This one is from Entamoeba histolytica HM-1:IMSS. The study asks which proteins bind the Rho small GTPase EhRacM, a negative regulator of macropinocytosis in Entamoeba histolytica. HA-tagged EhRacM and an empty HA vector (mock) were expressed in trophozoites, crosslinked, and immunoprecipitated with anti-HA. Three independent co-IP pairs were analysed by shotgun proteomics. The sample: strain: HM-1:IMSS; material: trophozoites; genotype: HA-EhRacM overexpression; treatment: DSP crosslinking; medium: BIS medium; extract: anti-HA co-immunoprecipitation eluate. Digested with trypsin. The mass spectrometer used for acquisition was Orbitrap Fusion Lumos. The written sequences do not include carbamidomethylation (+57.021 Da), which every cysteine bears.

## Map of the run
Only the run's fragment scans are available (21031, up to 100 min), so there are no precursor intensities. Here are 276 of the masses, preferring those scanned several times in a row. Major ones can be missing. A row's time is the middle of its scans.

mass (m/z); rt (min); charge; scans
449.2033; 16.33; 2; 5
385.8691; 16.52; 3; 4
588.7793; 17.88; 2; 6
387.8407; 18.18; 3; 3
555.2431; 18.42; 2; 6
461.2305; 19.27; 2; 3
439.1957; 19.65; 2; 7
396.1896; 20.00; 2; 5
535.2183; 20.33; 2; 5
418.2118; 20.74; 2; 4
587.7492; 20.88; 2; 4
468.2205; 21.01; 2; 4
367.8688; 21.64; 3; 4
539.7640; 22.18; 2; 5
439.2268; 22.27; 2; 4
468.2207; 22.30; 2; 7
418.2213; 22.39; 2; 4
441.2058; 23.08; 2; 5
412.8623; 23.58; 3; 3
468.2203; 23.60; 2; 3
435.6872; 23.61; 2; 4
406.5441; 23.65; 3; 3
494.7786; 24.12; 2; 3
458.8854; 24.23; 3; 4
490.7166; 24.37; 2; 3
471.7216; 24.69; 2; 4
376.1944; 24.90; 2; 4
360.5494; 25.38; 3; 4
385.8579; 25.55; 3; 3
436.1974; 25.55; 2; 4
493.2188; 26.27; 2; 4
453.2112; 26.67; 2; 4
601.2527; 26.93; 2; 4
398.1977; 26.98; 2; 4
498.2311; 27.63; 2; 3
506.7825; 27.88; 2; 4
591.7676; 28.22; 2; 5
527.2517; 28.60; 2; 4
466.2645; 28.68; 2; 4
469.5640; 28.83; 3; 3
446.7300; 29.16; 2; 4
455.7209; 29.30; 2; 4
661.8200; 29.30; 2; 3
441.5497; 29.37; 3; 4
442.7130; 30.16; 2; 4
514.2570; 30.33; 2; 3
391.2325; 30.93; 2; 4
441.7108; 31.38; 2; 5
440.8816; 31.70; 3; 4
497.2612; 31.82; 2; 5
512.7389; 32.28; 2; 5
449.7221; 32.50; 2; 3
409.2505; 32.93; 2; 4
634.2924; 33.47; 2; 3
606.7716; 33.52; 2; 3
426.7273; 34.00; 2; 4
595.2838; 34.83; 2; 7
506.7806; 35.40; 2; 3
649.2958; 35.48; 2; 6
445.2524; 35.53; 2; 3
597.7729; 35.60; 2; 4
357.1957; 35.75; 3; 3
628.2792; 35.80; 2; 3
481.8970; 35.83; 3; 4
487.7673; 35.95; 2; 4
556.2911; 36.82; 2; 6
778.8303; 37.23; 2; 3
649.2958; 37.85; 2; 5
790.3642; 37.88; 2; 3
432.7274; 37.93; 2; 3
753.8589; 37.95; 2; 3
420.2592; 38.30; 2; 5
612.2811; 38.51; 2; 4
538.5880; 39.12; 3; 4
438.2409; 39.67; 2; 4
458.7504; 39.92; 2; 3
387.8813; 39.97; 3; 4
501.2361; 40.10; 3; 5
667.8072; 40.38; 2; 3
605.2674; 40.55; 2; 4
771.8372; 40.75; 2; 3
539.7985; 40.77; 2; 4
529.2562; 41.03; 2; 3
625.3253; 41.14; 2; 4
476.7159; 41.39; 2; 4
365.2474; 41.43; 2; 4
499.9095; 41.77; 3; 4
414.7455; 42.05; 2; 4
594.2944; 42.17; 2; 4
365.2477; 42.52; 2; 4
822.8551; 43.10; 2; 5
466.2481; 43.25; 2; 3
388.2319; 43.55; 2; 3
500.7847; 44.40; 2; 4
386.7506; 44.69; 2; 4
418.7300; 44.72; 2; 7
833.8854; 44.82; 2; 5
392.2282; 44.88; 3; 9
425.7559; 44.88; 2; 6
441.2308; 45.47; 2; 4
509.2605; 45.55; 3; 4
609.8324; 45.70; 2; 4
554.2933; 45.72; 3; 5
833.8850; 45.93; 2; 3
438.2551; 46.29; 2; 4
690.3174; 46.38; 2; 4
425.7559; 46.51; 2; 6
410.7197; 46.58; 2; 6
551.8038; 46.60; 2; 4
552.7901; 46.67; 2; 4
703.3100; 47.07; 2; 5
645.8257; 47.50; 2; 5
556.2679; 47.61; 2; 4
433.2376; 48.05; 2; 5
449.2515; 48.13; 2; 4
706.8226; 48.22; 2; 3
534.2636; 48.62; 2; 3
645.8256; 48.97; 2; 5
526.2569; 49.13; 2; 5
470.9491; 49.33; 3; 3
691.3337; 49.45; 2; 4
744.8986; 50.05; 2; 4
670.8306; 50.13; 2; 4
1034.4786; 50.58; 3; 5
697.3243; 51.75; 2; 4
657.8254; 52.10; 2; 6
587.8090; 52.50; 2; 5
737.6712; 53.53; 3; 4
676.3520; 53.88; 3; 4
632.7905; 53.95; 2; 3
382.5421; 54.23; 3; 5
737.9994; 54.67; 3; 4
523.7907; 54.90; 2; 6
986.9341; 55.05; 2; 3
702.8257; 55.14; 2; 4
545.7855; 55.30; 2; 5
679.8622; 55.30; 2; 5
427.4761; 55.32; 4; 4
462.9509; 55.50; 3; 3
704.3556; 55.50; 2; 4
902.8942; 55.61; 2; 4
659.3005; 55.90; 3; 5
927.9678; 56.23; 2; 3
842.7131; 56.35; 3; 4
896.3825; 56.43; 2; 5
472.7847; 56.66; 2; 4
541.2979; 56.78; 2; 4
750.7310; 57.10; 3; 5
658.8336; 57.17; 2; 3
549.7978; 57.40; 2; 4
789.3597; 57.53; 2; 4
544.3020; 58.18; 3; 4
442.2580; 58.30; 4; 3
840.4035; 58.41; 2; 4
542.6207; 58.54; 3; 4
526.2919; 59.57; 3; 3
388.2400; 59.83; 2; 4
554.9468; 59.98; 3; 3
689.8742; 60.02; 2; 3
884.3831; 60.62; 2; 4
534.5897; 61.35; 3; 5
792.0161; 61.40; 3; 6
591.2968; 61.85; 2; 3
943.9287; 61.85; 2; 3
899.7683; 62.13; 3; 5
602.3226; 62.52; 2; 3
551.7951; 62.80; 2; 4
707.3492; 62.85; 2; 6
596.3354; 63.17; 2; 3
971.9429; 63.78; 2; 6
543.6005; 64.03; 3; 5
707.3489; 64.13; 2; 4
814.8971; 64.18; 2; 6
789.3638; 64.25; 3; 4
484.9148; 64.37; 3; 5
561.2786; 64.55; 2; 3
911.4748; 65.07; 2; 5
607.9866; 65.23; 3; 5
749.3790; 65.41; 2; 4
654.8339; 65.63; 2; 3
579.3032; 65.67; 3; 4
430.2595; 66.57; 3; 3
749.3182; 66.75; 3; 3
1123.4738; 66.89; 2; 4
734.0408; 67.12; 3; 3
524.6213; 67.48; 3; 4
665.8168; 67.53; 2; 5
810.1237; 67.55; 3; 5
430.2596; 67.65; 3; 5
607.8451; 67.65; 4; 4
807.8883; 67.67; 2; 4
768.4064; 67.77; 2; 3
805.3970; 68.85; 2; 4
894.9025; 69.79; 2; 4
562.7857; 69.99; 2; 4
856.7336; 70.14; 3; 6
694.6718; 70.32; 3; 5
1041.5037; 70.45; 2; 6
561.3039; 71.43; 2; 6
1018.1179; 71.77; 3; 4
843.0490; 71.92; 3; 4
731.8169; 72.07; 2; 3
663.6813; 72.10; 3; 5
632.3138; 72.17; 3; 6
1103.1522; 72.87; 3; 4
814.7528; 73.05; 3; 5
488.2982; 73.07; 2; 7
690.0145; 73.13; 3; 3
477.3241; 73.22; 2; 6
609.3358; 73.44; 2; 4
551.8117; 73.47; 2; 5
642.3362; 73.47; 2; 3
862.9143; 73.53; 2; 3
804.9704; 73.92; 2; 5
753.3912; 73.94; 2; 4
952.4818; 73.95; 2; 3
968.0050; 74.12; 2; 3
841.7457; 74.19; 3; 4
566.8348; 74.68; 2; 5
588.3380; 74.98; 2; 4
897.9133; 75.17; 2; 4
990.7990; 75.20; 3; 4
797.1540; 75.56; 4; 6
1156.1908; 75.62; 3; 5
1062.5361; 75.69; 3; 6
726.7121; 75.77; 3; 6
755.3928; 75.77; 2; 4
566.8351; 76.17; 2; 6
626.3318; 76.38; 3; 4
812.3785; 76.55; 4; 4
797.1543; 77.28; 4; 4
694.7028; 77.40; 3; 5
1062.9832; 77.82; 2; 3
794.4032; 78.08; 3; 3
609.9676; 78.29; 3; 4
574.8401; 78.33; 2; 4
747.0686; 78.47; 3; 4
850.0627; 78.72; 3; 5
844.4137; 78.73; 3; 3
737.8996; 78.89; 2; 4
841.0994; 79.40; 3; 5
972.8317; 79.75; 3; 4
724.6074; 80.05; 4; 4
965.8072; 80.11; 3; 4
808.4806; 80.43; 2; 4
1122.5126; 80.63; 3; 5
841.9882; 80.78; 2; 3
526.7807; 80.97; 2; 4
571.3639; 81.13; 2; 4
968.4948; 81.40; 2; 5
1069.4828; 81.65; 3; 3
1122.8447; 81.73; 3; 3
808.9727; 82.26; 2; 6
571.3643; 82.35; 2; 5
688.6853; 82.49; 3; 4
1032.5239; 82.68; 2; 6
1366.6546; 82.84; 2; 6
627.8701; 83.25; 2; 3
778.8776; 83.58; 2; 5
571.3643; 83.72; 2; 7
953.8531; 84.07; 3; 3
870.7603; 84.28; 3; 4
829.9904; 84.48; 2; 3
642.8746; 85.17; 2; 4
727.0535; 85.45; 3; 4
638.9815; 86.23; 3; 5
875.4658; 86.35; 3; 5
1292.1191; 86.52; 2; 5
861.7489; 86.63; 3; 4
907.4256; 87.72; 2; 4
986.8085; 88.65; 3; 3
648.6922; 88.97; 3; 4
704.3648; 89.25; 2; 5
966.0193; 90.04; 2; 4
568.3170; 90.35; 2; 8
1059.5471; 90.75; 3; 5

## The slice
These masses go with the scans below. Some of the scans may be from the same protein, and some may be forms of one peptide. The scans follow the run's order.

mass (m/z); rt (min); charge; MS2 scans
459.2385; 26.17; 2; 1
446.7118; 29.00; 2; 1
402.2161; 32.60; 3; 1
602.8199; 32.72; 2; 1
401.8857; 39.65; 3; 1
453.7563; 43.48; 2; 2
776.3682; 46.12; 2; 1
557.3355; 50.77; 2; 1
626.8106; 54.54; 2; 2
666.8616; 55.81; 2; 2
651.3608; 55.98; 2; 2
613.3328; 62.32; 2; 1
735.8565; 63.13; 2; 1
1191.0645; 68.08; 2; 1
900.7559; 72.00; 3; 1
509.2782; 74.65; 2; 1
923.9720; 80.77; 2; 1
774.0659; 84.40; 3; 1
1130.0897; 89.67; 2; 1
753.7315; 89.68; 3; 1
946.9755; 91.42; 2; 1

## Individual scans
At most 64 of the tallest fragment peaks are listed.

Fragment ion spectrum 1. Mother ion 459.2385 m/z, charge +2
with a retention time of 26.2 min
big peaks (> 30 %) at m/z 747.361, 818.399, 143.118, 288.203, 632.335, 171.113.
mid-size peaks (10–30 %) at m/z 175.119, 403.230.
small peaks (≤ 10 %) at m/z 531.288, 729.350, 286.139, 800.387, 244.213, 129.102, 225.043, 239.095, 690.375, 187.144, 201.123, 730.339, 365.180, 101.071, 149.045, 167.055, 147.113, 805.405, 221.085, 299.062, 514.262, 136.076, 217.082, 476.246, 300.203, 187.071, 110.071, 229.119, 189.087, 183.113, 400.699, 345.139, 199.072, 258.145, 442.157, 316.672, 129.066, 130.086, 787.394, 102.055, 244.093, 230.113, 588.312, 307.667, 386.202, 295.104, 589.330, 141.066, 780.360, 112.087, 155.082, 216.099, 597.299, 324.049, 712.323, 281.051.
Potential peptides: {"VADTQDLR": 0.99}
Source protein: AP complex subunit beta (EHI_023600, A0A8U0WPZ3)
Marked peaks: 101.07: immonium Q | 112.09: immonium R-NH3 | 143.12: a2 | 171.11: b2 | 175.12: y1 | 187.07: int(AD) | 189.09: int(DT-CO) | 199.07: int(DT-H2O) | 201.12: int(DL-CO) | 216.10: int(QD-CO) | 217.08: int(DT) | 229.12: int(DL) | 230.11: int(TQ) | 244.09: int(QD) | 258.15: a3 | 286.14: b3 | 288.20: y2 | 307.67: y5-H2O^2+ | 316.67: y5^2+ | 345.14: int(DTQ) | 365.18: y6-H2O^2+ | 386.20: y3-NH3 | 400.70: y7-H2O^2+ | 403.23: y3 | 514.26: y4-NH3 | 531.29: y4 | 632.34: y5 | 729.35: y6-H2O | 730.34: y6-NH3 | 747.36: y6 | 800.39: y7-H2O | 818.40: y7

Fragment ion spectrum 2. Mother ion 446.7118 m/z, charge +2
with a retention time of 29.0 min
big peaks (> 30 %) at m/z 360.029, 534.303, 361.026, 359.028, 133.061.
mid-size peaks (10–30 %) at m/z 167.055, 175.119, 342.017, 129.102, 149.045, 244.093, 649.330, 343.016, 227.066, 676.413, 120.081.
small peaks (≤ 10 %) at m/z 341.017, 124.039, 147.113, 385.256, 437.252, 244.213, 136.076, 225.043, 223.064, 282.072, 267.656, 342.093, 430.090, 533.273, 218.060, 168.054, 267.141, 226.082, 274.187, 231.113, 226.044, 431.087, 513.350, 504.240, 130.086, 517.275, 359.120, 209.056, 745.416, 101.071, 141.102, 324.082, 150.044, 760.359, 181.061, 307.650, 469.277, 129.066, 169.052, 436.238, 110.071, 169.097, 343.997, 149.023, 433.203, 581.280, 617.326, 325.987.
Potential peptides: {"DQDPYVR": 0.99}
Source protein: AP complex subunit beta (EHI_023600, A0A8U0WPZ3)
Marked peaks: 101.07: immonium Q | 136.08: immonium Y | 175.12: y1 | 226.08: b2-H2O | 227.07: b2-NH3 | 244.09: b2 | 267.66: y4^2+ | 274.19: y2 | 342.09: b3-NH3 | 359.12: b3 | 437.25: y3 | 517.28: y4-NH3 | 534.30: y4 | 649.33: y5 | 760.36: y6-NH3

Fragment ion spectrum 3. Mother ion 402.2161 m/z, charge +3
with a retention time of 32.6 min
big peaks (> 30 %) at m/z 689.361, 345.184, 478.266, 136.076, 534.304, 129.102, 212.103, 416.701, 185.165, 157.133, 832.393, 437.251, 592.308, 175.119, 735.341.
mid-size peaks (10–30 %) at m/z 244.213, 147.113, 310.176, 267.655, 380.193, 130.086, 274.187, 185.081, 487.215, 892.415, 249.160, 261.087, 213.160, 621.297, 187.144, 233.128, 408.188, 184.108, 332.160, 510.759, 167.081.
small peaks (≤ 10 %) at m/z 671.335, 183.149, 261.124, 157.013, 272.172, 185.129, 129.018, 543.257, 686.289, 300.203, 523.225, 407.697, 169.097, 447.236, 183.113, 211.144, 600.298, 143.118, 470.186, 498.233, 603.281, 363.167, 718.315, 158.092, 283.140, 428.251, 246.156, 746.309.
Compared with scan 2, this peptide measures about 312.22 Da heavier. Recurring here: that scan's y1, y2, y3, y4 and y4^2+. Shifted by that mass: that scan's b3 to 671.34 (b6 here).
Potential peptides: {"ALKDQDPYVR": 0.99}
Source protein: AP complex subunit beta (EHI_023600, A0A8U0WPZ3)
Marked peaks: 136.08: immonium Y | 157.13: a2 | 158.09: y1-NH3 | 175.12: y1 | 185.13: b2 | 267.66: y4^2+ | 274.19: y2 | 380.19: y6-H2O^2+ | 428.25: b4 | 437.25: y3 | 487.22: int(KDQD) | 510.76: y8^2+ | 534.30: y4 | 671.34: b6 | 892.42: y7
Likely co-fragmented peptide: VLYPNSSHYK [z=3] - 147.11: y1 | 213.16: b2 | 310.18: y2 | 447.24: y3 | 621.30: y5 | 735.34: y6 | 832.39: y7

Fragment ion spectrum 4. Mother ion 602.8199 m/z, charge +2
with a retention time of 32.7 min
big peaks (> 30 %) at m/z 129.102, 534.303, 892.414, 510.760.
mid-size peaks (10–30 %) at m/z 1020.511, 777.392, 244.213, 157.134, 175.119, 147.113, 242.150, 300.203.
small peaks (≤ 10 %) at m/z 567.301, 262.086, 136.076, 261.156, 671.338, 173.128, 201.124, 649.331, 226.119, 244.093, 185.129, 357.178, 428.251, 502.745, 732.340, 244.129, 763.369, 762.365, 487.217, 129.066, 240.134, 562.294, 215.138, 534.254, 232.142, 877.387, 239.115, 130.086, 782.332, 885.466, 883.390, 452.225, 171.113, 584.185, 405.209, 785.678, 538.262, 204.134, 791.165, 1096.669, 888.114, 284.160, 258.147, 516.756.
The same neutral mass as scan 3, at another charge and at about the same time. Recurring here: scan 3's b2, b4, b6, y1, y4, y7 and y8^2+.
Potential peptides: {"ALKDQDPYVR": 0.99}
Source protein: AP complex subunit beta (EHI_023600, A0A8U0WPZ3)
Marked peaks: 136.08: immonium Y | 157.13: a2 | 175.12: y1 | 185.13: b2 | 244.09: int(DQ) | 244.13: int(KD) | 428.25: b4 | 487.22: int(KDQD) | 510.76: y8^2+ | 534.30: y4 | 567.30: y9^2+ | 649.33: y5 | 671.34: b6 | 777.39: y6 | 892.41: y7 | 1020.51: y8

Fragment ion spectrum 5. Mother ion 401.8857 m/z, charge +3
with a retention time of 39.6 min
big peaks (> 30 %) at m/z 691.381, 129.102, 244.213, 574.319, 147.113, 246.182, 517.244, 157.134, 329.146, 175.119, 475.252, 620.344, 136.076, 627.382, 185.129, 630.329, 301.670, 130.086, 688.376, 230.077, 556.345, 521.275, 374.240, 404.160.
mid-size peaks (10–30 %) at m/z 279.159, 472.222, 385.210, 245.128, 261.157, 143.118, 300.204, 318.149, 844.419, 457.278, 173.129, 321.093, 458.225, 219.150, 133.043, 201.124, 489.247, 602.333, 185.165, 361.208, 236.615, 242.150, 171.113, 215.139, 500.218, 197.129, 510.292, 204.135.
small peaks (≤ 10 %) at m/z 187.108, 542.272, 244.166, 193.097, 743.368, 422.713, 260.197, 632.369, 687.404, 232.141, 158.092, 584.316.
Potential peptides: {"CKDLLVNDVK": 0.99}
Source protein: AP complex subunit beta (EHI_023600, A0A8U0WPZ3)
Marked peaks: 129.10: y1-H2O | 130.09: y1-NH3 | 133.04: a1 | 147.11: y1 | 246.18: y2 | 329.15: int(VND) | 361.21: y3 | 404.16: b3 | 458.23: y4-NH3 | 475.25: y4 | 489.25: a4 | 500.22: b4-NH3 | 517.24: b4 | 574.32: y5 | 602.33: a5 | 630.33: b5 | 687.40: y6
Likely co-fragmented peptide: IAVM(+15.99)IGGK [z=2] - 185.13: b2 | 204.14: y2 | 261.16: y3 | 374.24: y4 | 521.28: y5 | 620.34: y6 | 691.38: y7

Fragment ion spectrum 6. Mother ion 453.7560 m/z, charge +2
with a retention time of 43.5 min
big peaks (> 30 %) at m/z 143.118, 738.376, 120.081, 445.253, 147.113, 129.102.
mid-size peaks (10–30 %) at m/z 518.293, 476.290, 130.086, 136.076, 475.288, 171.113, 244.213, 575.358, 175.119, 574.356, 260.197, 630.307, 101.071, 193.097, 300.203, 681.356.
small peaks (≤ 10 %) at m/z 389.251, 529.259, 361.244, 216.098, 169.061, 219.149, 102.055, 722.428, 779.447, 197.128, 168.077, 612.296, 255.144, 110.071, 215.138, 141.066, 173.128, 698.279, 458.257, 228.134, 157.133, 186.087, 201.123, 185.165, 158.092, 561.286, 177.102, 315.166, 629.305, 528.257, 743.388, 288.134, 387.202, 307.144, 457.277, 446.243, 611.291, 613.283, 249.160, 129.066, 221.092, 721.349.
Potential peptides: {"QGFVNTLK": 0.99}
Source protein: AP complex subunit beta (EHI_023600, A0A8U0WPZ3)
Marked peaks: 101.07: a1 | 120.08: immonium F | 129.10: y1-H2O | 130.09: y1-NH3 | 147.11: y1 | 158.09: a2 | 168.08: b2-H2O | 169.06: b2-NH3 | 186.09: b2 | 260.20: y2 | 315.17: int(VNT) | 361.24: y3 | 457.28: y4-H2O | 458.26: y4-NH3 | 475.29: y4 | 528.26: b5-H2O | 574.36: y5 | 629.31: b6-H2O

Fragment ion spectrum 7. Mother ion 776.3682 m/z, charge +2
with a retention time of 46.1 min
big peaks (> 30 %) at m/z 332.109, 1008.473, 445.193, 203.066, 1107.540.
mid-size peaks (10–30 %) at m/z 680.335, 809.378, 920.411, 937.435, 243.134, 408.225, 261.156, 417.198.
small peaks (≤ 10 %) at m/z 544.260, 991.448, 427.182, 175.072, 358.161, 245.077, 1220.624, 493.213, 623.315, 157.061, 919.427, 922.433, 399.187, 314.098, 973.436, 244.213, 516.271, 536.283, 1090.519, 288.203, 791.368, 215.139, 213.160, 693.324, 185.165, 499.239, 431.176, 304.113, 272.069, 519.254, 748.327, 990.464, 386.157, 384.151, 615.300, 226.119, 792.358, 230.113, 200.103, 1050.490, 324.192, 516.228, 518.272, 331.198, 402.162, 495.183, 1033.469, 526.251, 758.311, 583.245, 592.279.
Potential peptides: {"SDELVAQEGSQFNK": 0.99}
Source protein: Nucleosome assembly protein, putative (EHI_139460, C4M6X1)
Marked peaks: 175.07: a2 | 185.17: int(LV-CO) | 200.10: int(AQ) | 203.07: b2 | 213.16: int(LV) | 215.14: int(EL-CO) | 243.13: int(EL) | 245.08: int(DE) | 261.16: y2 | 304.11: a3 | 314.10: b3-H2O | 332.11: b3 | 358.16: int(DEL) | 402.16: int(QEGS) | 408.23: y3 | 417.20: a4 | 427.18: b4-H2O | 445.19: b4 | 518.27: y4-H2O | 519.25: y4-NH3 | 526.25: b5-H2O | 536.28: y4 | 544.26: b5 | 615.30: b6 | 623.32: y5 | 680.34: y6 | 791.37: y7-H2O | 792.36: y7-NH3 | 809.38: y7 | 919.43: y8-H2O | 920.41: y8-NH3 | 937.44: y8 | 990.46: y9-H2O | 991.45: y9-NH3 | 1008.47: y9 | 1090.52: y10-NH3 | 1107.54: y10 | 1220.62: y11

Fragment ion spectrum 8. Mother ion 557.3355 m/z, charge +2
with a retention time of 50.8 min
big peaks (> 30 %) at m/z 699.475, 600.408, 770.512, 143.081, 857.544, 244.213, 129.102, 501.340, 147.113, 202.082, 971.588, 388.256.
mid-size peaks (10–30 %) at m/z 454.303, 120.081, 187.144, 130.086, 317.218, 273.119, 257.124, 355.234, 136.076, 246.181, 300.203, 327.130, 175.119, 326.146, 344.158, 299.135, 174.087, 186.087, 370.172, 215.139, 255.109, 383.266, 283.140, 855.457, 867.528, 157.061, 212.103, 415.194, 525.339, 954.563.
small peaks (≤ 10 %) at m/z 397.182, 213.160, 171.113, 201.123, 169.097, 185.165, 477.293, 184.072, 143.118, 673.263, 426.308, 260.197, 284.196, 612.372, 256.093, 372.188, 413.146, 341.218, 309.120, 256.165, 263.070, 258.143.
Potential peptides: {"AANSAVVLAAVK": 0.99}
Source protein: AP complex subunit beta (EHI_023600, A0A8U0WPZ3)
Marked peaks: 129.10: y1-H2O | 130.09: y1-NH3 | 143.08: b2 | 143.12: int(AV-CO) | 147.11: y1 | 171.11: int(AV) | 174.09: int(NS-CO) | 184.07: int(NS-H2O) | 185.17: int(VL-CO) | 186.09: int(AN) | 202.08: int(NS) | 213.16: int(VL) | 246.18: y2 | 255.11: int(ANS-H2O) | 256.17: int(LAA) | 257.12: b3 | 258.14: int(SAV) | 273.12: int(ANS) | 284.20: int(VLA) | 317.22: y3 | 326.15: b4-H2O | 327.13: b4-NH3 | 344.16: b4 | 355.23: int(VLAA) | 372.19: int(NSAV) | 383.27: int(AVVL) | 388.26: y4 | 397.18: b5-H2O | 415.19: b5 | 477.29: y10-H2O^2+ | 501.34: y5 | 600.41: y6 | 699.48: y7 | 770.51: y8 | 857.54: y9 | 954.56: y10-NH3 | 971.59: y10

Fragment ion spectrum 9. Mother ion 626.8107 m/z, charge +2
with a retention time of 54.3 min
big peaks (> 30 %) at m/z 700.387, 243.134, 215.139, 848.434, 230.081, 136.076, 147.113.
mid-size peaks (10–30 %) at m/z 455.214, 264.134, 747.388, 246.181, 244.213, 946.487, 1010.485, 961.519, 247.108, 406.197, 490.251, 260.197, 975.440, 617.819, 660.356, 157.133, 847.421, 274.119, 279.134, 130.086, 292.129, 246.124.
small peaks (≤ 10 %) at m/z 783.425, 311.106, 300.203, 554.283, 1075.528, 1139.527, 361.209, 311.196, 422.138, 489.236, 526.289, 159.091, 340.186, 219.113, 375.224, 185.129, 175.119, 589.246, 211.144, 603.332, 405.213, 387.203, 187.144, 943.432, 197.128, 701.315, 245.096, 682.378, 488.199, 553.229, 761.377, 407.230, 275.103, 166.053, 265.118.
Potential peptides: {"IEYM(+15.99)PLEDVK": 0.99}
Source protein: Nucleosome assembly protein, putative (EHI_139460, C4M6X1)
Marked peaks: 130.09: y1-NH3 | 136.08: immonium Y | 147.11: y1 | 211.14: int(PL) | 215.14: a2 | 243.13: b2 | 245.10: int(M(+15.99)P) | 246.18: y2 | 311.11: int(YM(+15.99)) | 340.19: int(PLE) | 361.21: y3 | 406.20: b3 | 455.21: int(PLED) | 489.24: b4-CH4SO | 490.25: y4 | 553.23: b4 | 554.28: int(PLEDV) | 603.33: y5 | 682.38: y6-H2O | 700.39: y6 | 783.43: y7-CH4SO | 847.42: y7 | 946.49: y8-CH4SO | 1010.49: y8 | 1075.53: y9-CH4SO | 1139.53: y9

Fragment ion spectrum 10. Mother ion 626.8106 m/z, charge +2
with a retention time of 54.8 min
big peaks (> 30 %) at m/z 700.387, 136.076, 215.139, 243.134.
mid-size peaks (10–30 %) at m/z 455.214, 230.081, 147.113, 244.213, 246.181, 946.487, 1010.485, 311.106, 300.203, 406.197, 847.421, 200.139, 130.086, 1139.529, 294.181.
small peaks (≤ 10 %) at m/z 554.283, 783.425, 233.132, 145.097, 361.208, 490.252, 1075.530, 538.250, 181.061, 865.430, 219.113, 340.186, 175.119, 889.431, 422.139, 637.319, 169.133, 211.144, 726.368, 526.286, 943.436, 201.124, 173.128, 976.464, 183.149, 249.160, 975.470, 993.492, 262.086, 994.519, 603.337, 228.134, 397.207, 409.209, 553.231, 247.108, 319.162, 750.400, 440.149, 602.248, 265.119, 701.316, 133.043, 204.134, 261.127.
Same precursor as scan 9 and at about the same time. Shared peaks include that scan's y2, y3, y4, y5, y6, y7, y8 and y9.
Potential peptides: {"IEYM(+15.99)PLEDVK": 0.99}
Source protein: Nucleosome assembly protein, putative (EHI_139460, C4M6X1)
Marked peaks: 130.09: y1-NH3 | 136.08: immonium Y | 147.11: y1 | 183.15: int(PL-CO) | 211.14: int(PL) | 215.14: a2 | 243.13: b2 | 246.18: y2 | 311.11: int(YM(+15.99)) | 340.19: int(PLE) | 361.21: y3 | 406.20: b3 | 422.14: int(EYM(+15.99)-H2O) | 440.15: int(EYM(+15.99)) | 455.21: int(PLED) | 490.25: y4 | 553.23: b4 | 554.28: int(PLEDV) | 603.34: y5 | 700.39: y6 | 783.43: y7-CH4SO | 847.42: y7 | 943.44: b8-CH4SO | 946.49: y8-CH4SO | 1010.49: y8 | 1075.53: y9-CH4SO | 1139.53: y9

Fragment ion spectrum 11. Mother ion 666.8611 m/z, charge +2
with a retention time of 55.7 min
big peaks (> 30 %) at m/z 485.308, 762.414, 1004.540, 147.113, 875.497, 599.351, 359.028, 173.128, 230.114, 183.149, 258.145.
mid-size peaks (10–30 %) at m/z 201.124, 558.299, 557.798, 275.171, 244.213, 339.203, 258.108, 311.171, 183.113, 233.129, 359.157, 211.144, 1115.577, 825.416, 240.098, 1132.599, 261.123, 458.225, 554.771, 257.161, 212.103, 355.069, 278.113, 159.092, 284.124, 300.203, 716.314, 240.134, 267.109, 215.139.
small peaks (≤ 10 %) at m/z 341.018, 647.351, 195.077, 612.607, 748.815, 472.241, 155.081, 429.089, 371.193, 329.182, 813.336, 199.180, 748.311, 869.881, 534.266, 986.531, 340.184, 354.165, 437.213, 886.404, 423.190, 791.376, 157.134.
Potential peptides: {"VTQELYNPLQK": 0.99}
Source protein: AP complex subunit beta (EHI_023600, A0A8U0WPZ3)
Marked peaks: 147.11: y1 | 173.13: a2 | 183.11: b2-H2O | 183.15: int(PL-CO) | 201.12: b2 | 211.14: int(PL) | 212.10: int(NP) | 230.11: int(TQ) | 240.10: int(QE-H2O) | 257.16: y2-H2O | 258.11: int(QE) | 258.15: y2-NH3 | 275.17: y2 | 278.11: int(YN) | 311.17: b3-H2O | 329.18: b3 | 339.20: int(PLQ) | 359.16: int(TQE) | 371.19: int(QEL) | 458.23: b4 | 472.24: int(TQEL) | 485.31: y4 | 557.80: y9-H2O^2+ | 558.30: y9-H2O^2+ M+1 | 599.35: y5 | 762.41: y6 | 875.50: y7 | 986.53: y8-H2O | 1004.54: y8 | 1115.58: y9-NH3 | 1132.60: y9

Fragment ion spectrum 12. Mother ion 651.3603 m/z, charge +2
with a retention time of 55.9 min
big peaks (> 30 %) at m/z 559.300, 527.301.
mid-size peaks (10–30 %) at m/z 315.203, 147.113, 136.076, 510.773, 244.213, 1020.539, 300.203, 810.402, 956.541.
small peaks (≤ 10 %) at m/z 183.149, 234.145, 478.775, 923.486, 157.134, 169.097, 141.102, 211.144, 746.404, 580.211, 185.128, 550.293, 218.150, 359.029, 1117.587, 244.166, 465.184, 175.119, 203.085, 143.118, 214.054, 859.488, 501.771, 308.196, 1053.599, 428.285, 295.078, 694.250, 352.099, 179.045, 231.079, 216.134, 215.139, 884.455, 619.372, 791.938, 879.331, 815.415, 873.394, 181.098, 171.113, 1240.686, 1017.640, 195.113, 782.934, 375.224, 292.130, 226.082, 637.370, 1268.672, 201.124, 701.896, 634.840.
Potential peptides: {"IAPPLGTLM(+15.99)SASK": 0.99}
Source protein: AP complex subunit beta (EHI_023600, A0A8U0WPZ3)
Marked peaks: 141.10: int(AP-CO) | 143.12: int(LG-CO) | 147.11: y1 | 157.13: a2 | 169.10: int(AP) | 171.11: int(LG) | 183.15: int(PL-CO) | 185.13: b2 | 195.11: int(PP) | 211.14: int(PL) | 215.14: int(TL) | 216.13: y2-H2O | 234.15: y2 | 308.20: int(PPL) | 478.78: y10-CH4SO^2+ | 501.77: y10-H2O^2+ | 510.77: y10^2+ | 527.30: y11-CH4SO^2+ | 550.29: y11-H2O^2+ | 559.30: y11^2+ | 746.40: y8-CH4SO | 810.40: y8 | 859.49: y9-CH4SO | 923.49: y9 | 956.54: y10-CH4SO | 1020.54: y10 | 1053.60: y11-CH4SO | 1117.59: y11

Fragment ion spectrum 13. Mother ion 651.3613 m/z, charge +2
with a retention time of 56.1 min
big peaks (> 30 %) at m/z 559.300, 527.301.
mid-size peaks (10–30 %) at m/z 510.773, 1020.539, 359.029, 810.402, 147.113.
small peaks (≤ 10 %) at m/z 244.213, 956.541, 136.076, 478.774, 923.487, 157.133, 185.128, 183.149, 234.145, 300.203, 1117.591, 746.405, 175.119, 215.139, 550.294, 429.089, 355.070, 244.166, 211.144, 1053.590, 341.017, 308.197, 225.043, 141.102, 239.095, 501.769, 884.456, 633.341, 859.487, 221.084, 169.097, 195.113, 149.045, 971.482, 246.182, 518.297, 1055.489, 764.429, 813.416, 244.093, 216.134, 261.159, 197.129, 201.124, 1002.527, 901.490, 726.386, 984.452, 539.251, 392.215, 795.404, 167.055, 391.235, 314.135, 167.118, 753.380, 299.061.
Same precursor as scan 12 and at about the same time. The peaks in common include scan 12's y1, y2, y8, y9, y10, y10^2+, y11 and y11^2+.
Potential peptides: {"IAPPLGTLM(+15.99)SASK": 0.99}
Source protein: AP complex subunit beta (EHI_023600, A0A8U0WPZ3)
Marked peaks: 141.10: int(AP-CO) | 147.11: y1 | 157.13: a2 | 167.12: b2-H2O | 169.10: int(AP) | 183.15: int(PL-CO) | 185.13: b2 | 195.11: int(PP) | 197.13: int(TL-H2O) | 211.14: int(PL) | 215.14: int(TL) | 216.13: y2-H2O | 234.15: y2 | 308.20: int(PPL) | 392.22: y4 | 478.77: y10-CH4SO^2+ | 501.77: y10-H2O^2+ | 510.77: y10^2+ | 527.30: y11-CH4SO^2+ | 539.25: y5 | 550.29: y11-H2O^2+ | 559.30: y11^2+ | 746.41: y8-CH4SO | 753.38: y7 | 810.40: y8 | 859.49: y9-CH4SO | 923.49: y9 | 956.54: y10-CH4SO | 1002.53: y10-H2O | 1020.54: y10 | 1053.59: y11-CH4SO | 1117.59: y11

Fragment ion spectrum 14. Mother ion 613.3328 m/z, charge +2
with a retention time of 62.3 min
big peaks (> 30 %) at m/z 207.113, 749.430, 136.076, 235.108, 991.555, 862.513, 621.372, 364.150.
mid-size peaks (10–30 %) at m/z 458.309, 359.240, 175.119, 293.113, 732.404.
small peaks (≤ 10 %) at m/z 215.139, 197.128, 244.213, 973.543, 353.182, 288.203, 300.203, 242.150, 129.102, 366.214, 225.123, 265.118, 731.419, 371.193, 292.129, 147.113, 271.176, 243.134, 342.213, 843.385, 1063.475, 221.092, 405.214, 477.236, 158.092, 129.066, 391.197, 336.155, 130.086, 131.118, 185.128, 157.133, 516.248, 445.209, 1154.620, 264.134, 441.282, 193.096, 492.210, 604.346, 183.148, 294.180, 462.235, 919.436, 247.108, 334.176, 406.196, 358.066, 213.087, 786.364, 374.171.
Potential peptides: {"AYEIQYVALR": 0.99}
Source protein: AP complex subunit beta (EHI_023600, A0A8U0WPZ3)
Marked peaks: 136.08: immonium Y | 157.13: int(AL-CO) | 158.09: y1-NH3 | 175.12: y1 | 185.13: int(AL) | 207.11: a2 | 215.14: int(EI-CO) | 225.12: int(EI-H2O) | 235.11: b2 | 242.15: int(IQ) | 243.13: int(EI) | 264.13: int(QY-CO) | 265.12: int(YE-CO) | 271.18: y2-NH3 | 288.20: y2 | 292.13: int(QY) | 293.11: int(YE) | 334.18: int(YVA) | 336.16: a3 | 342.21: y3-NH3 | 353.18: int(EIQ-H2O) | 359.24: y3 | 364.15: b3 | 371.19: int(EIQ) | 391.20: int(QYV) | 405.21: int(IQY) | 406.20: int(YEI) | 441.28: y4-NH3 | 458.31: y4 | 462.24: int(QYVA) | 477.24: b4 | 604.35: y5-NH3 | 621.37: y5 | 732.40: y6-NH3 | 749.43: y6 | 862.51: y7 | 973.54: y8-H2O | 991.56: y8 | 1154.62: y9

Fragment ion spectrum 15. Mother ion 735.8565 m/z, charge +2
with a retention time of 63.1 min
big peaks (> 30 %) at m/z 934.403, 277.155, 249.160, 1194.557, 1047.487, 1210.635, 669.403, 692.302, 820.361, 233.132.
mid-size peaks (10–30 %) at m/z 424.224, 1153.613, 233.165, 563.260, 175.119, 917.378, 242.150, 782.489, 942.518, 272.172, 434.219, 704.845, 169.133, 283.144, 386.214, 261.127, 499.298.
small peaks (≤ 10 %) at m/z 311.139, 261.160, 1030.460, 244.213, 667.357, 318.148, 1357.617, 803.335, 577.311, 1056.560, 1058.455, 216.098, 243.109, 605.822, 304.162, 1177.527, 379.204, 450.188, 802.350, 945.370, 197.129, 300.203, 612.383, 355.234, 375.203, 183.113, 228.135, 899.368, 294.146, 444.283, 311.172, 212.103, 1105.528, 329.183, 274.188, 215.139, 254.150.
Potential peptides: {"LYFLNQEECVR": 0.99}
Source protein: AP complex subunit beta (EHI_023600, A0A8U0WPZ3)
Marked peaks: 175.12: y1 | 228.14: int(LN) | 233.17: int(FL-CO) | 243.11: int(NQ) | 249.16: a2 | 261.16: int(FL) | 274.19: y2 | 277.16: b2 | 283.14: int(YF-CO) | 311.14: int(YF) | 375.20: int(FLN) | 424.22: b3 | 434.22: y3 | 563.26: y4 | 692.30: y5 | 802.35: y6-H2O | 803.34: y6-NH3 | 820.36: y6 | 917.38: y7-NH3 | 934.40: y7 | 1030.46: y8-NH3 | 1047.49: y8 | 1177.53: y9-NH3 | 1194.56: y9 | 1357.62: y10
Likely co-fragmented peptide: M(+15.99)IGPNCLGIINPR [z=2] - 261.13: b2 | 272.17: y2 | 318.15: b3 | 386.21: y3 | 499.30: y4 | 612.38: y5 | 669.40: y6 | 782.49: y7 | 942.52: y8 | 1056.56: y9 | 1153.61: y10 | 1210.64: y11

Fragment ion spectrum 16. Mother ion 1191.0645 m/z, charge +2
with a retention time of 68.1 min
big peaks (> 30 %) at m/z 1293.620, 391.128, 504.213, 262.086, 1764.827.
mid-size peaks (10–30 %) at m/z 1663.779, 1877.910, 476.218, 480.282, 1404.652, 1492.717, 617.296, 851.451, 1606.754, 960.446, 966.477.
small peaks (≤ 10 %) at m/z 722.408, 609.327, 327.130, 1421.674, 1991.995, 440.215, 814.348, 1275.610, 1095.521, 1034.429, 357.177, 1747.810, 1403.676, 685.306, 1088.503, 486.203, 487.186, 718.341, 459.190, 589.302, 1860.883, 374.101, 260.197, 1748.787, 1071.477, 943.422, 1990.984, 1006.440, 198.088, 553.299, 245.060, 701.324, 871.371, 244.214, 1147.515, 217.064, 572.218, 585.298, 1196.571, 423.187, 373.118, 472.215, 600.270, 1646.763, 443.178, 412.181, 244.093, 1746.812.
Potential peptides: {"M(+15.99)NEIITGNAQPTEDELEGYIK": 0.98}
Source protein: Nucleosome assembly protein, putative (EHI_139460, C4M6X1)
Marked peaks: 198.09: b2-CH4SO | 244.09: int(NE) | 245.06: b2-NH3 | 260.20: y2 | 262.09: b2 | 327.13: b3-CH4SO | 357.18: int(NEI) | 373.12: b3-H2O | 374.10: b3-NH3 | 391.13: b3 | 440.22: b4-CH4SO | 443.18: int(PTED) | 476.22: a4 | 480.28: y4 | 486.20: b4-H2O | 487.19: b4-NH3 | 504.21: b4 | 553.30: b5-CH4SO | 572.22: int(PTEDE) | 589.30: a5 | 600.27: b5-NH3 | 609.33: y5 | 617.30: b5 | 685.31: int(PTEDEL) | 701.32: b6-NH3 | 718.34: b6 | 722.41: y6 | 851.45: y7 | 943.42: b9-NH3 | 960.45: b9 | 966.48: y8 | 1071.48: b10-NH3 | 1088.50: b10 | 1095.52: y9 | 1196.57: y10 | 1275.61: y11-H2O | 1293.62: y11 | 1403.68: y12-H2O | 1404.65: y12-NH3 | 1421.67: y12 | 1492.72: y13 | 1606.75: y14 | 1646.76: y15-NH3 | 1663.78: y15 | 1746.81: y16-H2O | 1747.81: y16-NH3 | 1764.83: y16 | 1860.88: y17-NH3 | 1877.91: y17 | 1990.98: y18 | 1992.00: y18 M+1

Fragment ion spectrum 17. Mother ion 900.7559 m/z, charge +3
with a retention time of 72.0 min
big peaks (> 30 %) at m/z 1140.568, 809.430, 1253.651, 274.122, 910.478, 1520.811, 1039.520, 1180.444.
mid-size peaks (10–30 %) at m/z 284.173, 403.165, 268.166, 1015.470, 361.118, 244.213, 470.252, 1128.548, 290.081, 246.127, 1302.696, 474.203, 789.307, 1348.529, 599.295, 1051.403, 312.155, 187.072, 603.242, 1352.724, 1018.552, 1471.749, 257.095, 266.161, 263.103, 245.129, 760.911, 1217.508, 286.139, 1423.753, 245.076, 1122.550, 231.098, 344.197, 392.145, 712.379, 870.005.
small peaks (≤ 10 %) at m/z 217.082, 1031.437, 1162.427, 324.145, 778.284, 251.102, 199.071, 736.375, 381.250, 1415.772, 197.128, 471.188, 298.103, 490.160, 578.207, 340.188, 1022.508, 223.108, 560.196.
Potential peptides: {"LCEAEGEFDEPAVITETPIEWHK": 0.99}
Source protein: Nucleosome assembly protein, putative (EHI_139460, C4M6X1)
Marked peaks: 187.07: int(EG) | 217.08: int(DE-CO) | 231.10: int(TE) | 245.08: int(DE) | 246.13: a2 | 263.10: int(FD) | 266.16: y2-H2O | 268.17: int(PAV) | 274.12: b2 | 284.17: y2 | 290.08: int(CE) | 324.15: int(WH) | 340.19: int(PIE) | 361.12: int(CEA) | 381.25: int(PAVI) | 392.15: int(EFD) | 403.17: b3 | 470.25: y3 | 474.20: b4 | 490.16: int(CEAE) | 599.30: y4 | 603.24: b5 | 712.38: y5 | 760.91: y13^2+ | 789.31: b7 | 809.43: y6 | 910.48: y7 | 1039.52: y8 | 1051.40: b9 | 1122.55: y9-H2O | 1140.57: y9 | 1162.43: b10-H2O | 1180.44: b10 | 1253.65: y10 | 1348.53: b12 | 1352.72: y11 | 1423.75: y12 | 1520.81: y13

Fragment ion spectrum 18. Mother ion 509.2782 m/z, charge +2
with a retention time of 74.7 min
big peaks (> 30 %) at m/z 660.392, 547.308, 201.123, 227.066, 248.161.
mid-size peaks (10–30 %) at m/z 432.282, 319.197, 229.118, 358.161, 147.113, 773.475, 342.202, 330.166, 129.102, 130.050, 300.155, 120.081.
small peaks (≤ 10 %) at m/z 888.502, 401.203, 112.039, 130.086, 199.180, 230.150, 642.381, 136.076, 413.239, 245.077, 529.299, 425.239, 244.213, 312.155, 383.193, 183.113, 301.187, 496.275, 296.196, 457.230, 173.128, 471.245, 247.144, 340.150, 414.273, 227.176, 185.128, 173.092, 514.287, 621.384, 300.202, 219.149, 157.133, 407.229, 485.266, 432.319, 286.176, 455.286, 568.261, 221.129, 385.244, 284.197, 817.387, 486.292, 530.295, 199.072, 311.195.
Potential peptides: {"(+42.01)-SDLIDLATK": 0.99}
Source protein: Nucleosome assembly protein, putative (EHI_139460, C4M6X1)
Marked peaks: 129.10: y1-H2O | 130.05: b1 | 130.09: y1-NH3 | 147.11: y1 | 157.13: int(LA-CO) | 173.09: int(AT) | 185.13: int(LA) | 199.18: int(LI-CO) | 201.12: int(DL-CO) | 227.07: b2-H2O | 227.18: int(LI) | 229.12: int(DL) | 230.15: y2-H2O | 245.08: b2 | 248.16: y2 | 286.18: int(LAT) | 300.16: int(DLA) | 301.19: y3-H2O | 319.20: y3 | 330.17: a3 | 340.15: b3-H2O | 342.20: int(DLI) | 358.16: b3 | 401.20: int(DLAT) | 413.24: int(IDLA) | 414.27: y4-H2O | 432.28: y4 | 455.29: int(LIDL) | 457.23: int(DLID) | 471.25: b4 | 529.30: y5-H2O | 547.31: y5 | 568.26: b5-H2O | 642.38: y6-H2O | 660.39: y6 | 773.48: y7 | 888.50: y8

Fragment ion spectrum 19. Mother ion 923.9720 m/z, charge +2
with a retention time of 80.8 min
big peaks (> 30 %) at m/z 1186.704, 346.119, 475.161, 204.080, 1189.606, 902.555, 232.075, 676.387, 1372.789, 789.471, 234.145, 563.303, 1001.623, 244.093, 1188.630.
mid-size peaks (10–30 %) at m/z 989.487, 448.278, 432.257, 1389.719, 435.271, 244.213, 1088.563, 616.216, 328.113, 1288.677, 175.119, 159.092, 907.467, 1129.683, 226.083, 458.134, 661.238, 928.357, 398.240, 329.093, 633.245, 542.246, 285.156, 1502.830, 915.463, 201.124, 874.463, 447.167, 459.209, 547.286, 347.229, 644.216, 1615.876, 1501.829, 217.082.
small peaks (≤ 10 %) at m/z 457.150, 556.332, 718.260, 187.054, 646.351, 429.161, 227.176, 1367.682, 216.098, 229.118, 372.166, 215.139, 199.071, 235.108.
Potential peptides: {"CANEWGQVIILDTISK": 0.99}
Source protein: AP complex subunit beta (EHI_023600, A0A8U0WPZ3)
Marked peaks: 159.09: immonium W | 199.07: int(DT-H2O) | 201.12: int(IS) | 204.08: a2 | 215.14: int(TI) | 216.10: int(NE-CO) | 217.08: int(DT) | 226.08: int(NE-H2O) | 227.18: int(II) | 229.12: int(LD) | 232.08: b2 | 234.15: y2 | 244.09: int(NE) | 285.16: int(GQV) | 329.09: b3-NH3 | 346.12: b3 | 347.23: y3 | 372.17: int(WGQ) | 398.24: int(GQVI) | 447.17: a4 | 448.28: y4 | 457.15: b4-H2O | 458.13: b4-NH3 | 475.16: b4 | 563.30: y5 | 633.25: a5 | 644.22: b5-NH3 | 661.24: b5 | 676.39: y6 | 718.26: b6 | 789.47: y7 | 902.56: y8 | 915.46: precursor-NH3^2+ | 928.36: b8-NH3 | 1001.62: y9 | 1129.68: y10 | 1186.70: y11 | 1372.79: y12 | 1501.83: y13 | 1502.83: y13 M+1 | 1615.88: y14

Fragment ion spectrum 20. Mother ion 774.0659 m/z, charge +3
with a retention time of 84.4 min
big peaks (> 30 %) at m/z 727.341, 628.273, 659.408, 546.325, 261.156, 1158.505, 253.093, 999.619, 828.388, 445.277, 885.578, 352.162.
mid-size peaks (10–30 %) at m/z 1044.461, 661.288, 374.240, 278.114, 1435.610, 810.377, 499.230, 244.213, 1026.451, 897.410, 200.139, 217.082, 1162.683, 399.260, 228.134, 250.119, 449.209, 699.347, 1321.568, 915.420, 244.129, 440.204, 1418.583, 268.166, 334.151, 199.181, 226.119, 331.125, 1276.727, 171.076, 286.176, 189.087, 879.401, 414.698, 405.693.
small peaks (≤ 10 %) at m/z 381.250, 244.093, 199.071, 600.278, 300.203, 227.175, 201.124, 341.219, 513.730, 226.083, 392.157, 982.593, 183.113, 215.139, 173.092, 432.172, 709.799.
Potential peptides: {"HDVFEVTSENYNILLTALNK": 0.99}
Source protein: AP complex subunit beta (EHI_023600, A0A8U0WPZ3)
Marked peaks: 171.08: int(TS-H2O) | 173.09: int(TA) | 183.11: int(VT-H2O) | 189.09: int(TS) | 199.07: int(SE-H2O) | 199.18: int(IL-CO) | 200.14: int(NI-CO) | 201.12: int(VT) | 215.14: int(LT) | 217.08: int(SE) | 226.08: int(EN-H2O) | 227.18: int(IL) | 228.13: int(NI) | 244.09: int(EN) | 244.13: y2-NH3 | 250.12: b4^2+ | 253.09: b2 | 261.16: y2 | 268.17: int(LTA-H2O) | 278.11: int(NY) | 286.18: int(LTA) | 331.13: int(SEN) | 334.15: b3-H2O | 341.22: int(NIL) | 352.16: b3 | 374.24: y3 | 392.16: int(NYN) | 399.26: int(LLTA) | 405.69: b7-H2O^2+ | 414.70: b7^2+ | 432.17: int(TSEN) | 445.28: y4 | 449.21: b8-H2O^2+ | 499.23: b4 | 513.73: b9-H2O^2+ | 546.33: y5 | 600.28: a5 | 628.27: b5 | 659.41: y6 | 661.29: b11^2+ | 699.35: a6 | 709.80: b12-NH3^2+ | 727.34: b6 | 810.38: b7-H2O | 828.39: b7 | 885.58: y8 | 897.41: b8-H2O | 915.42: b8 | 982.59: y9-NH3 | 999.62: y9 | 1026.45: b9-H2O | 1044.46: b9 | 1158.51: b10 | 1162.68: y10 | 1276.73: y11 | 1321.57: b11 | 1418.58: b12-NH3 | 1435.61: b12

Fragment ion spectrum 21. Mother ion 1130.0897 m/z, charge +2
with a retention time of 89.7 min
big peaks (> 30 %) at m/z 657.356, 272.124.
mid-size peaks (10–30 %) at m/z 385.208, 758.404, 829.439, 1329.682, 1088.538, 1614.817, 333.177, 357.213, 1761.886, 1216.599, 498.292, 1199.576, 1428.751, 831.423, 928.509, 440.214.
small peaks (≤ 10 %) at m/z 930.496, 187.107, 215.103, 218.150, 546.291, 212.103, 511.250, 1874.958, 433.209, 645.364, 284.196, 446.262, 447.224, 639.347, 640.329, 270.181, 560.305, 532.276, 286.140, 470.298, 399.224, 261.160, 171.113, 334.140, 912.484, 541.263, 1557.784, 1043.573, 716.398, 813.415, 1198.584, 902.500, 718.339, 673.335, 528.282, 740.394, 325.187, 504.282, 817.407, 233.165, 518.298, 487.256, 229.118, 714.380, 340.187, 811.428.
Potential peptides: {"DVGILFGEVLQCVATPNIDAK": 0.99}
Source protein: AP complex subunit beta (EHI_023600, A0A8U0WPZ3)
Marked peaks: 171.11: int(GI) | 187.11: a2 | 212.10: int(PN) | 215.10: b2 | 218.15: y2 | 229.12: int(EV) | 233.17: int(LF-CO) | 261.16: int(LF) | 270.18: int(VGI) | 272.12: b3 | 284.20: int(GIL) | 286.14: int(GEV) | 325.19: int(PNI) | 333.18: y3 | 334.14: int(FGE) | 357.21: a4 | 385.21: b4 | 399.22: int(GEVL) | 433.21: int(FGEV) | 440.21: int(PNID) | 446.26: y4 | 447.22: int(LFGE) | 470.30: a5 | 498.29: b5 | 511.25: int(PNIDA) | 560.31: y5 | 639.35: y6-H2O | 640.33: y6-NH3 | 645.36: b6 | 657.36: y6 | 740.39: y7-H2O | 758.40: y7 | 811.43: y8-H2O | 813.42: b8-H2O | 829.44: y8 | 831.42: b8 | 902.50: a9 | 912.48: b9-H2O | 928.51: y9 | 930.50: b9 | 1043.57: b10 | 1088.54: y10 | 1198.58: y11-H2O | 1199.58: y11-NH3 | 1216.60: y11 | 1329.68: y12 | 1428.75: y13 | 1557.78: y14 | 1614.82: y15 | 1761.89: y16 | 1874.96: y17

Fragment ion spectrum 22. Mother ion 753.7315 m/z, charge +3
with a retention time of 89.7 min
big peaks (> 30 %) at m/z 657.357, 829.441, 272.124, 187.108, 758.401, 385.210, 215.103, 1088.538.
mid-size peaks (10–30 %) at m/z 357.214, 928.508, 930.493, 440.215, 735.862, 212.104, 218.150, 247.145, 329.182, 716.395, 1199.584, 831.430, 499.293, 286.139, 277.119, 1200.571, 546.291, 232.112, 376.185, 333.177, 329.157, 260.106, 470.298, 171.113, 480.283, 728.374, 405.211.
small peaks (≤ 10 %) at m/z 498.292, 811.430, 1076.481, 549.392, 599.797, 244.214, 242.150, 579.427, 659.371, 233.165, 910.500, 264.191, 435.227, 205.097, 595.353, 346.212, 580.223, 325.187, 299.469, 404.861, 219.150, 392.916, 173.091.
The same neutral mass as scan 21, in a different charge state and at about the same time. Shared peaks include scan 21's b9, y2, y3, y6, y7, y8, y9 and y10.
Potential peptides: {"DVGILFGEVLQCVATPNIDAK": 0.99}
Source protein: AP complex subunit beta (EHI_023600, A0A8U0WPZ3)
Marked peaks: 171.11: int(GI) | 173.09: int(AT) | 187.11: a2 | 205.10: int(FG) | 212.10: int(PN) | 215.10: b2 | 218.15: y2 | 232.11: int(CV-CO) | 242.15: int(LQ) | 260.11: int(CV) | 272.12: b3 | 286.14: int(GEV) | 325.19: int(PNI) | 329.18: y6^2+ | 333.18: y3 | 357.21: a4 | 385.21: b4 | 440.22: int(PNID) | 470.30: a5 | 480.28: b5-H2O | 498.29: b5 | 599.80: y11-H2O^2+ | 657.36: y6 | 758.40: y7 | 811.43: y8-H2O | 829.44: y8 | 831.43: b8 | 910.50: y9-H2O | 928.51: y9 | 930.49: b9 | 1088.54: y10

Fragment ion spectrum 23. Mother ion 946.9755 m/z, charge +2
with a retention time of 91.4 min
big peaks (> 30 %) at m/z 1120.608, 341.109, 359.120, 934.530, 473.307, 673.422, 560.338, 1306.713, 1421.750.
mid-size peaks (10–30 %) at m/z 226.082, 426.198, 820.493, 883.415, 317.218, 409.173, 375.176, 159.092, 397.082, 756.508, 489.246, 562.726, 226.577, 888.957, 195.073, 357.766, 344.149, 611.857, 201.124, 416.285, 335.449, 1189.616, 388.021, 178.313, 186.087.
Potential peptides: {"ENDIDSVWNFLSGVGLK": 0.99}
Source protein: Signal recognition particle receptor subunit beta (EHI_000670, B1N345)
Marked peaks: 159.09: immonium W | 201.12: int(LS) | 226.08: b2-H2O | 317.22: y3 | 341.11: b3-H2O | 359.12: b3 | 416.29: y4 | 473.31: y5 | 560.34: y6 | 673.42: y7 | 820.49: y8 | 934.53: y9 | 1120.61: y10 | 1306.71: y12 | 1421.75: y13

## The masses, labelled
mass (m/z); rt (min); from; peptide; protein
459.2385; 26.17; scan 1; VADTQDLR; AP complex subunit beta (A0A8U0WPZ3)
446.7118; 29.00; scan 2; DQDPYVR; AP complex subunit beta (A0A8U0WPZ3)
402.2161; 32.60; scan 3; ALKDQDPYVR; AP complex subunit beta (A0A8U0WPZ3)
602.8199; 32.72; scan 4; ALKDQDPYVR; AP complex subunit beta (A0A8U0WPZ3)
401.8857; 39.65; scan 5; CKDLLVNDVK; AP complex subunit beta (A0A8U0WPZ3)
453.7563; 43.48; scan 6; QGFVNTLK; AP complex subunit beta (A0A8U0WPZ3)
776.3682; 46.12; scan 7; SDELVAQEGSQFNK; Nucleosome assembly protein, putative (C4M6X1)
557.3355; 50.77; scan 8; AANSAVVLAAVK; AP complex subunit beta (A0A8U0WPZ3)
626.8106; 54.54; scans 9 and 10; IEYM(+15.99)PLEDVK; Nucleosome assembly protein, putative (C4M6X1)
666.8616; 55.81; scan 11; VTQELYNPLQK; AP complex subunit beta (A0A8U0WPZ3)
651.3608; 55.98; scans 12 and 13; IAPPLGTLM(+15.99)SASK; AP complex subunit beta (A0A8U0WPZ3)
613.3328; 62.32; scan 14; AYEIQYVALR; AP complex subunit beta (A0A8U0WPZ3)
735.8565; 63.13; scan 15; LYFLNQEECVR; AP complex subunit beta (A0A8U0WPZ3)
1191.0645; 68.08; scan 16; M(+15.99)NEIITGNAQPTEDELEGYIK; Nucleosome assembly protein, putative (C4M6X1)
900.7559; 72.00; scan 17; LCEAEGEFDEPAVITETPIEWHK; Nucleosome assembly protein, putative (C4M6X1)
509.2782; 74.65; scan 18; (+42.01)-SDLIDLATK; Nucleosome assembly protein, putative (C4M6X1)
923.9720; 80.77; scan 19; CANEWGQVIILDTISK; AP complex subunit beta (A0A8U0WPZ3)
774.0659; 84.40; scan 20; HDVFEVTSENYNILLTALNK; AP complex subunit beta (A0A8U0WPZ3)
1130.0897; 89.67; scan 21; DVGILFGEVLQCVATPNIDAK; AP complex subunit beta (A0A8U0WPZ3)
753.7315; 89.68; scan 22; DVGILFGEVLQCVATPNIDAK; AP complex subunit beta (A0A8U0WPZ3)
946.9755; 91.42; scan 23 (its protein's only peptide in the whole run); ENDIDSVWNFLSGVGLK; Signal recognition particle receptor subunit beta (B1N345) (rests on one peptide)

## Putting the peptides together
- Scans 1, 2, 3, 4, 5, 6, 8, 11, 12, 13, 14, 15, 19, 20, 21 and 22: 13 peptides of AP complex subunit beta (EHI_023600, A0A8U0WPZ3). These scans cover residues 11-18, 45-65, 117-137, 147-165, 193-228, 250-261, 282-304 and 313-322 of its 724 residues.
- Scans 7, 9, 10, 16, 17 and 18: 5 peptides of Nucleosome assembly protein, putative (EHI_139460, C4M6X1). These scans cover residues 2-10, 66-100, 137-146 and 183-205 of its 348 residues.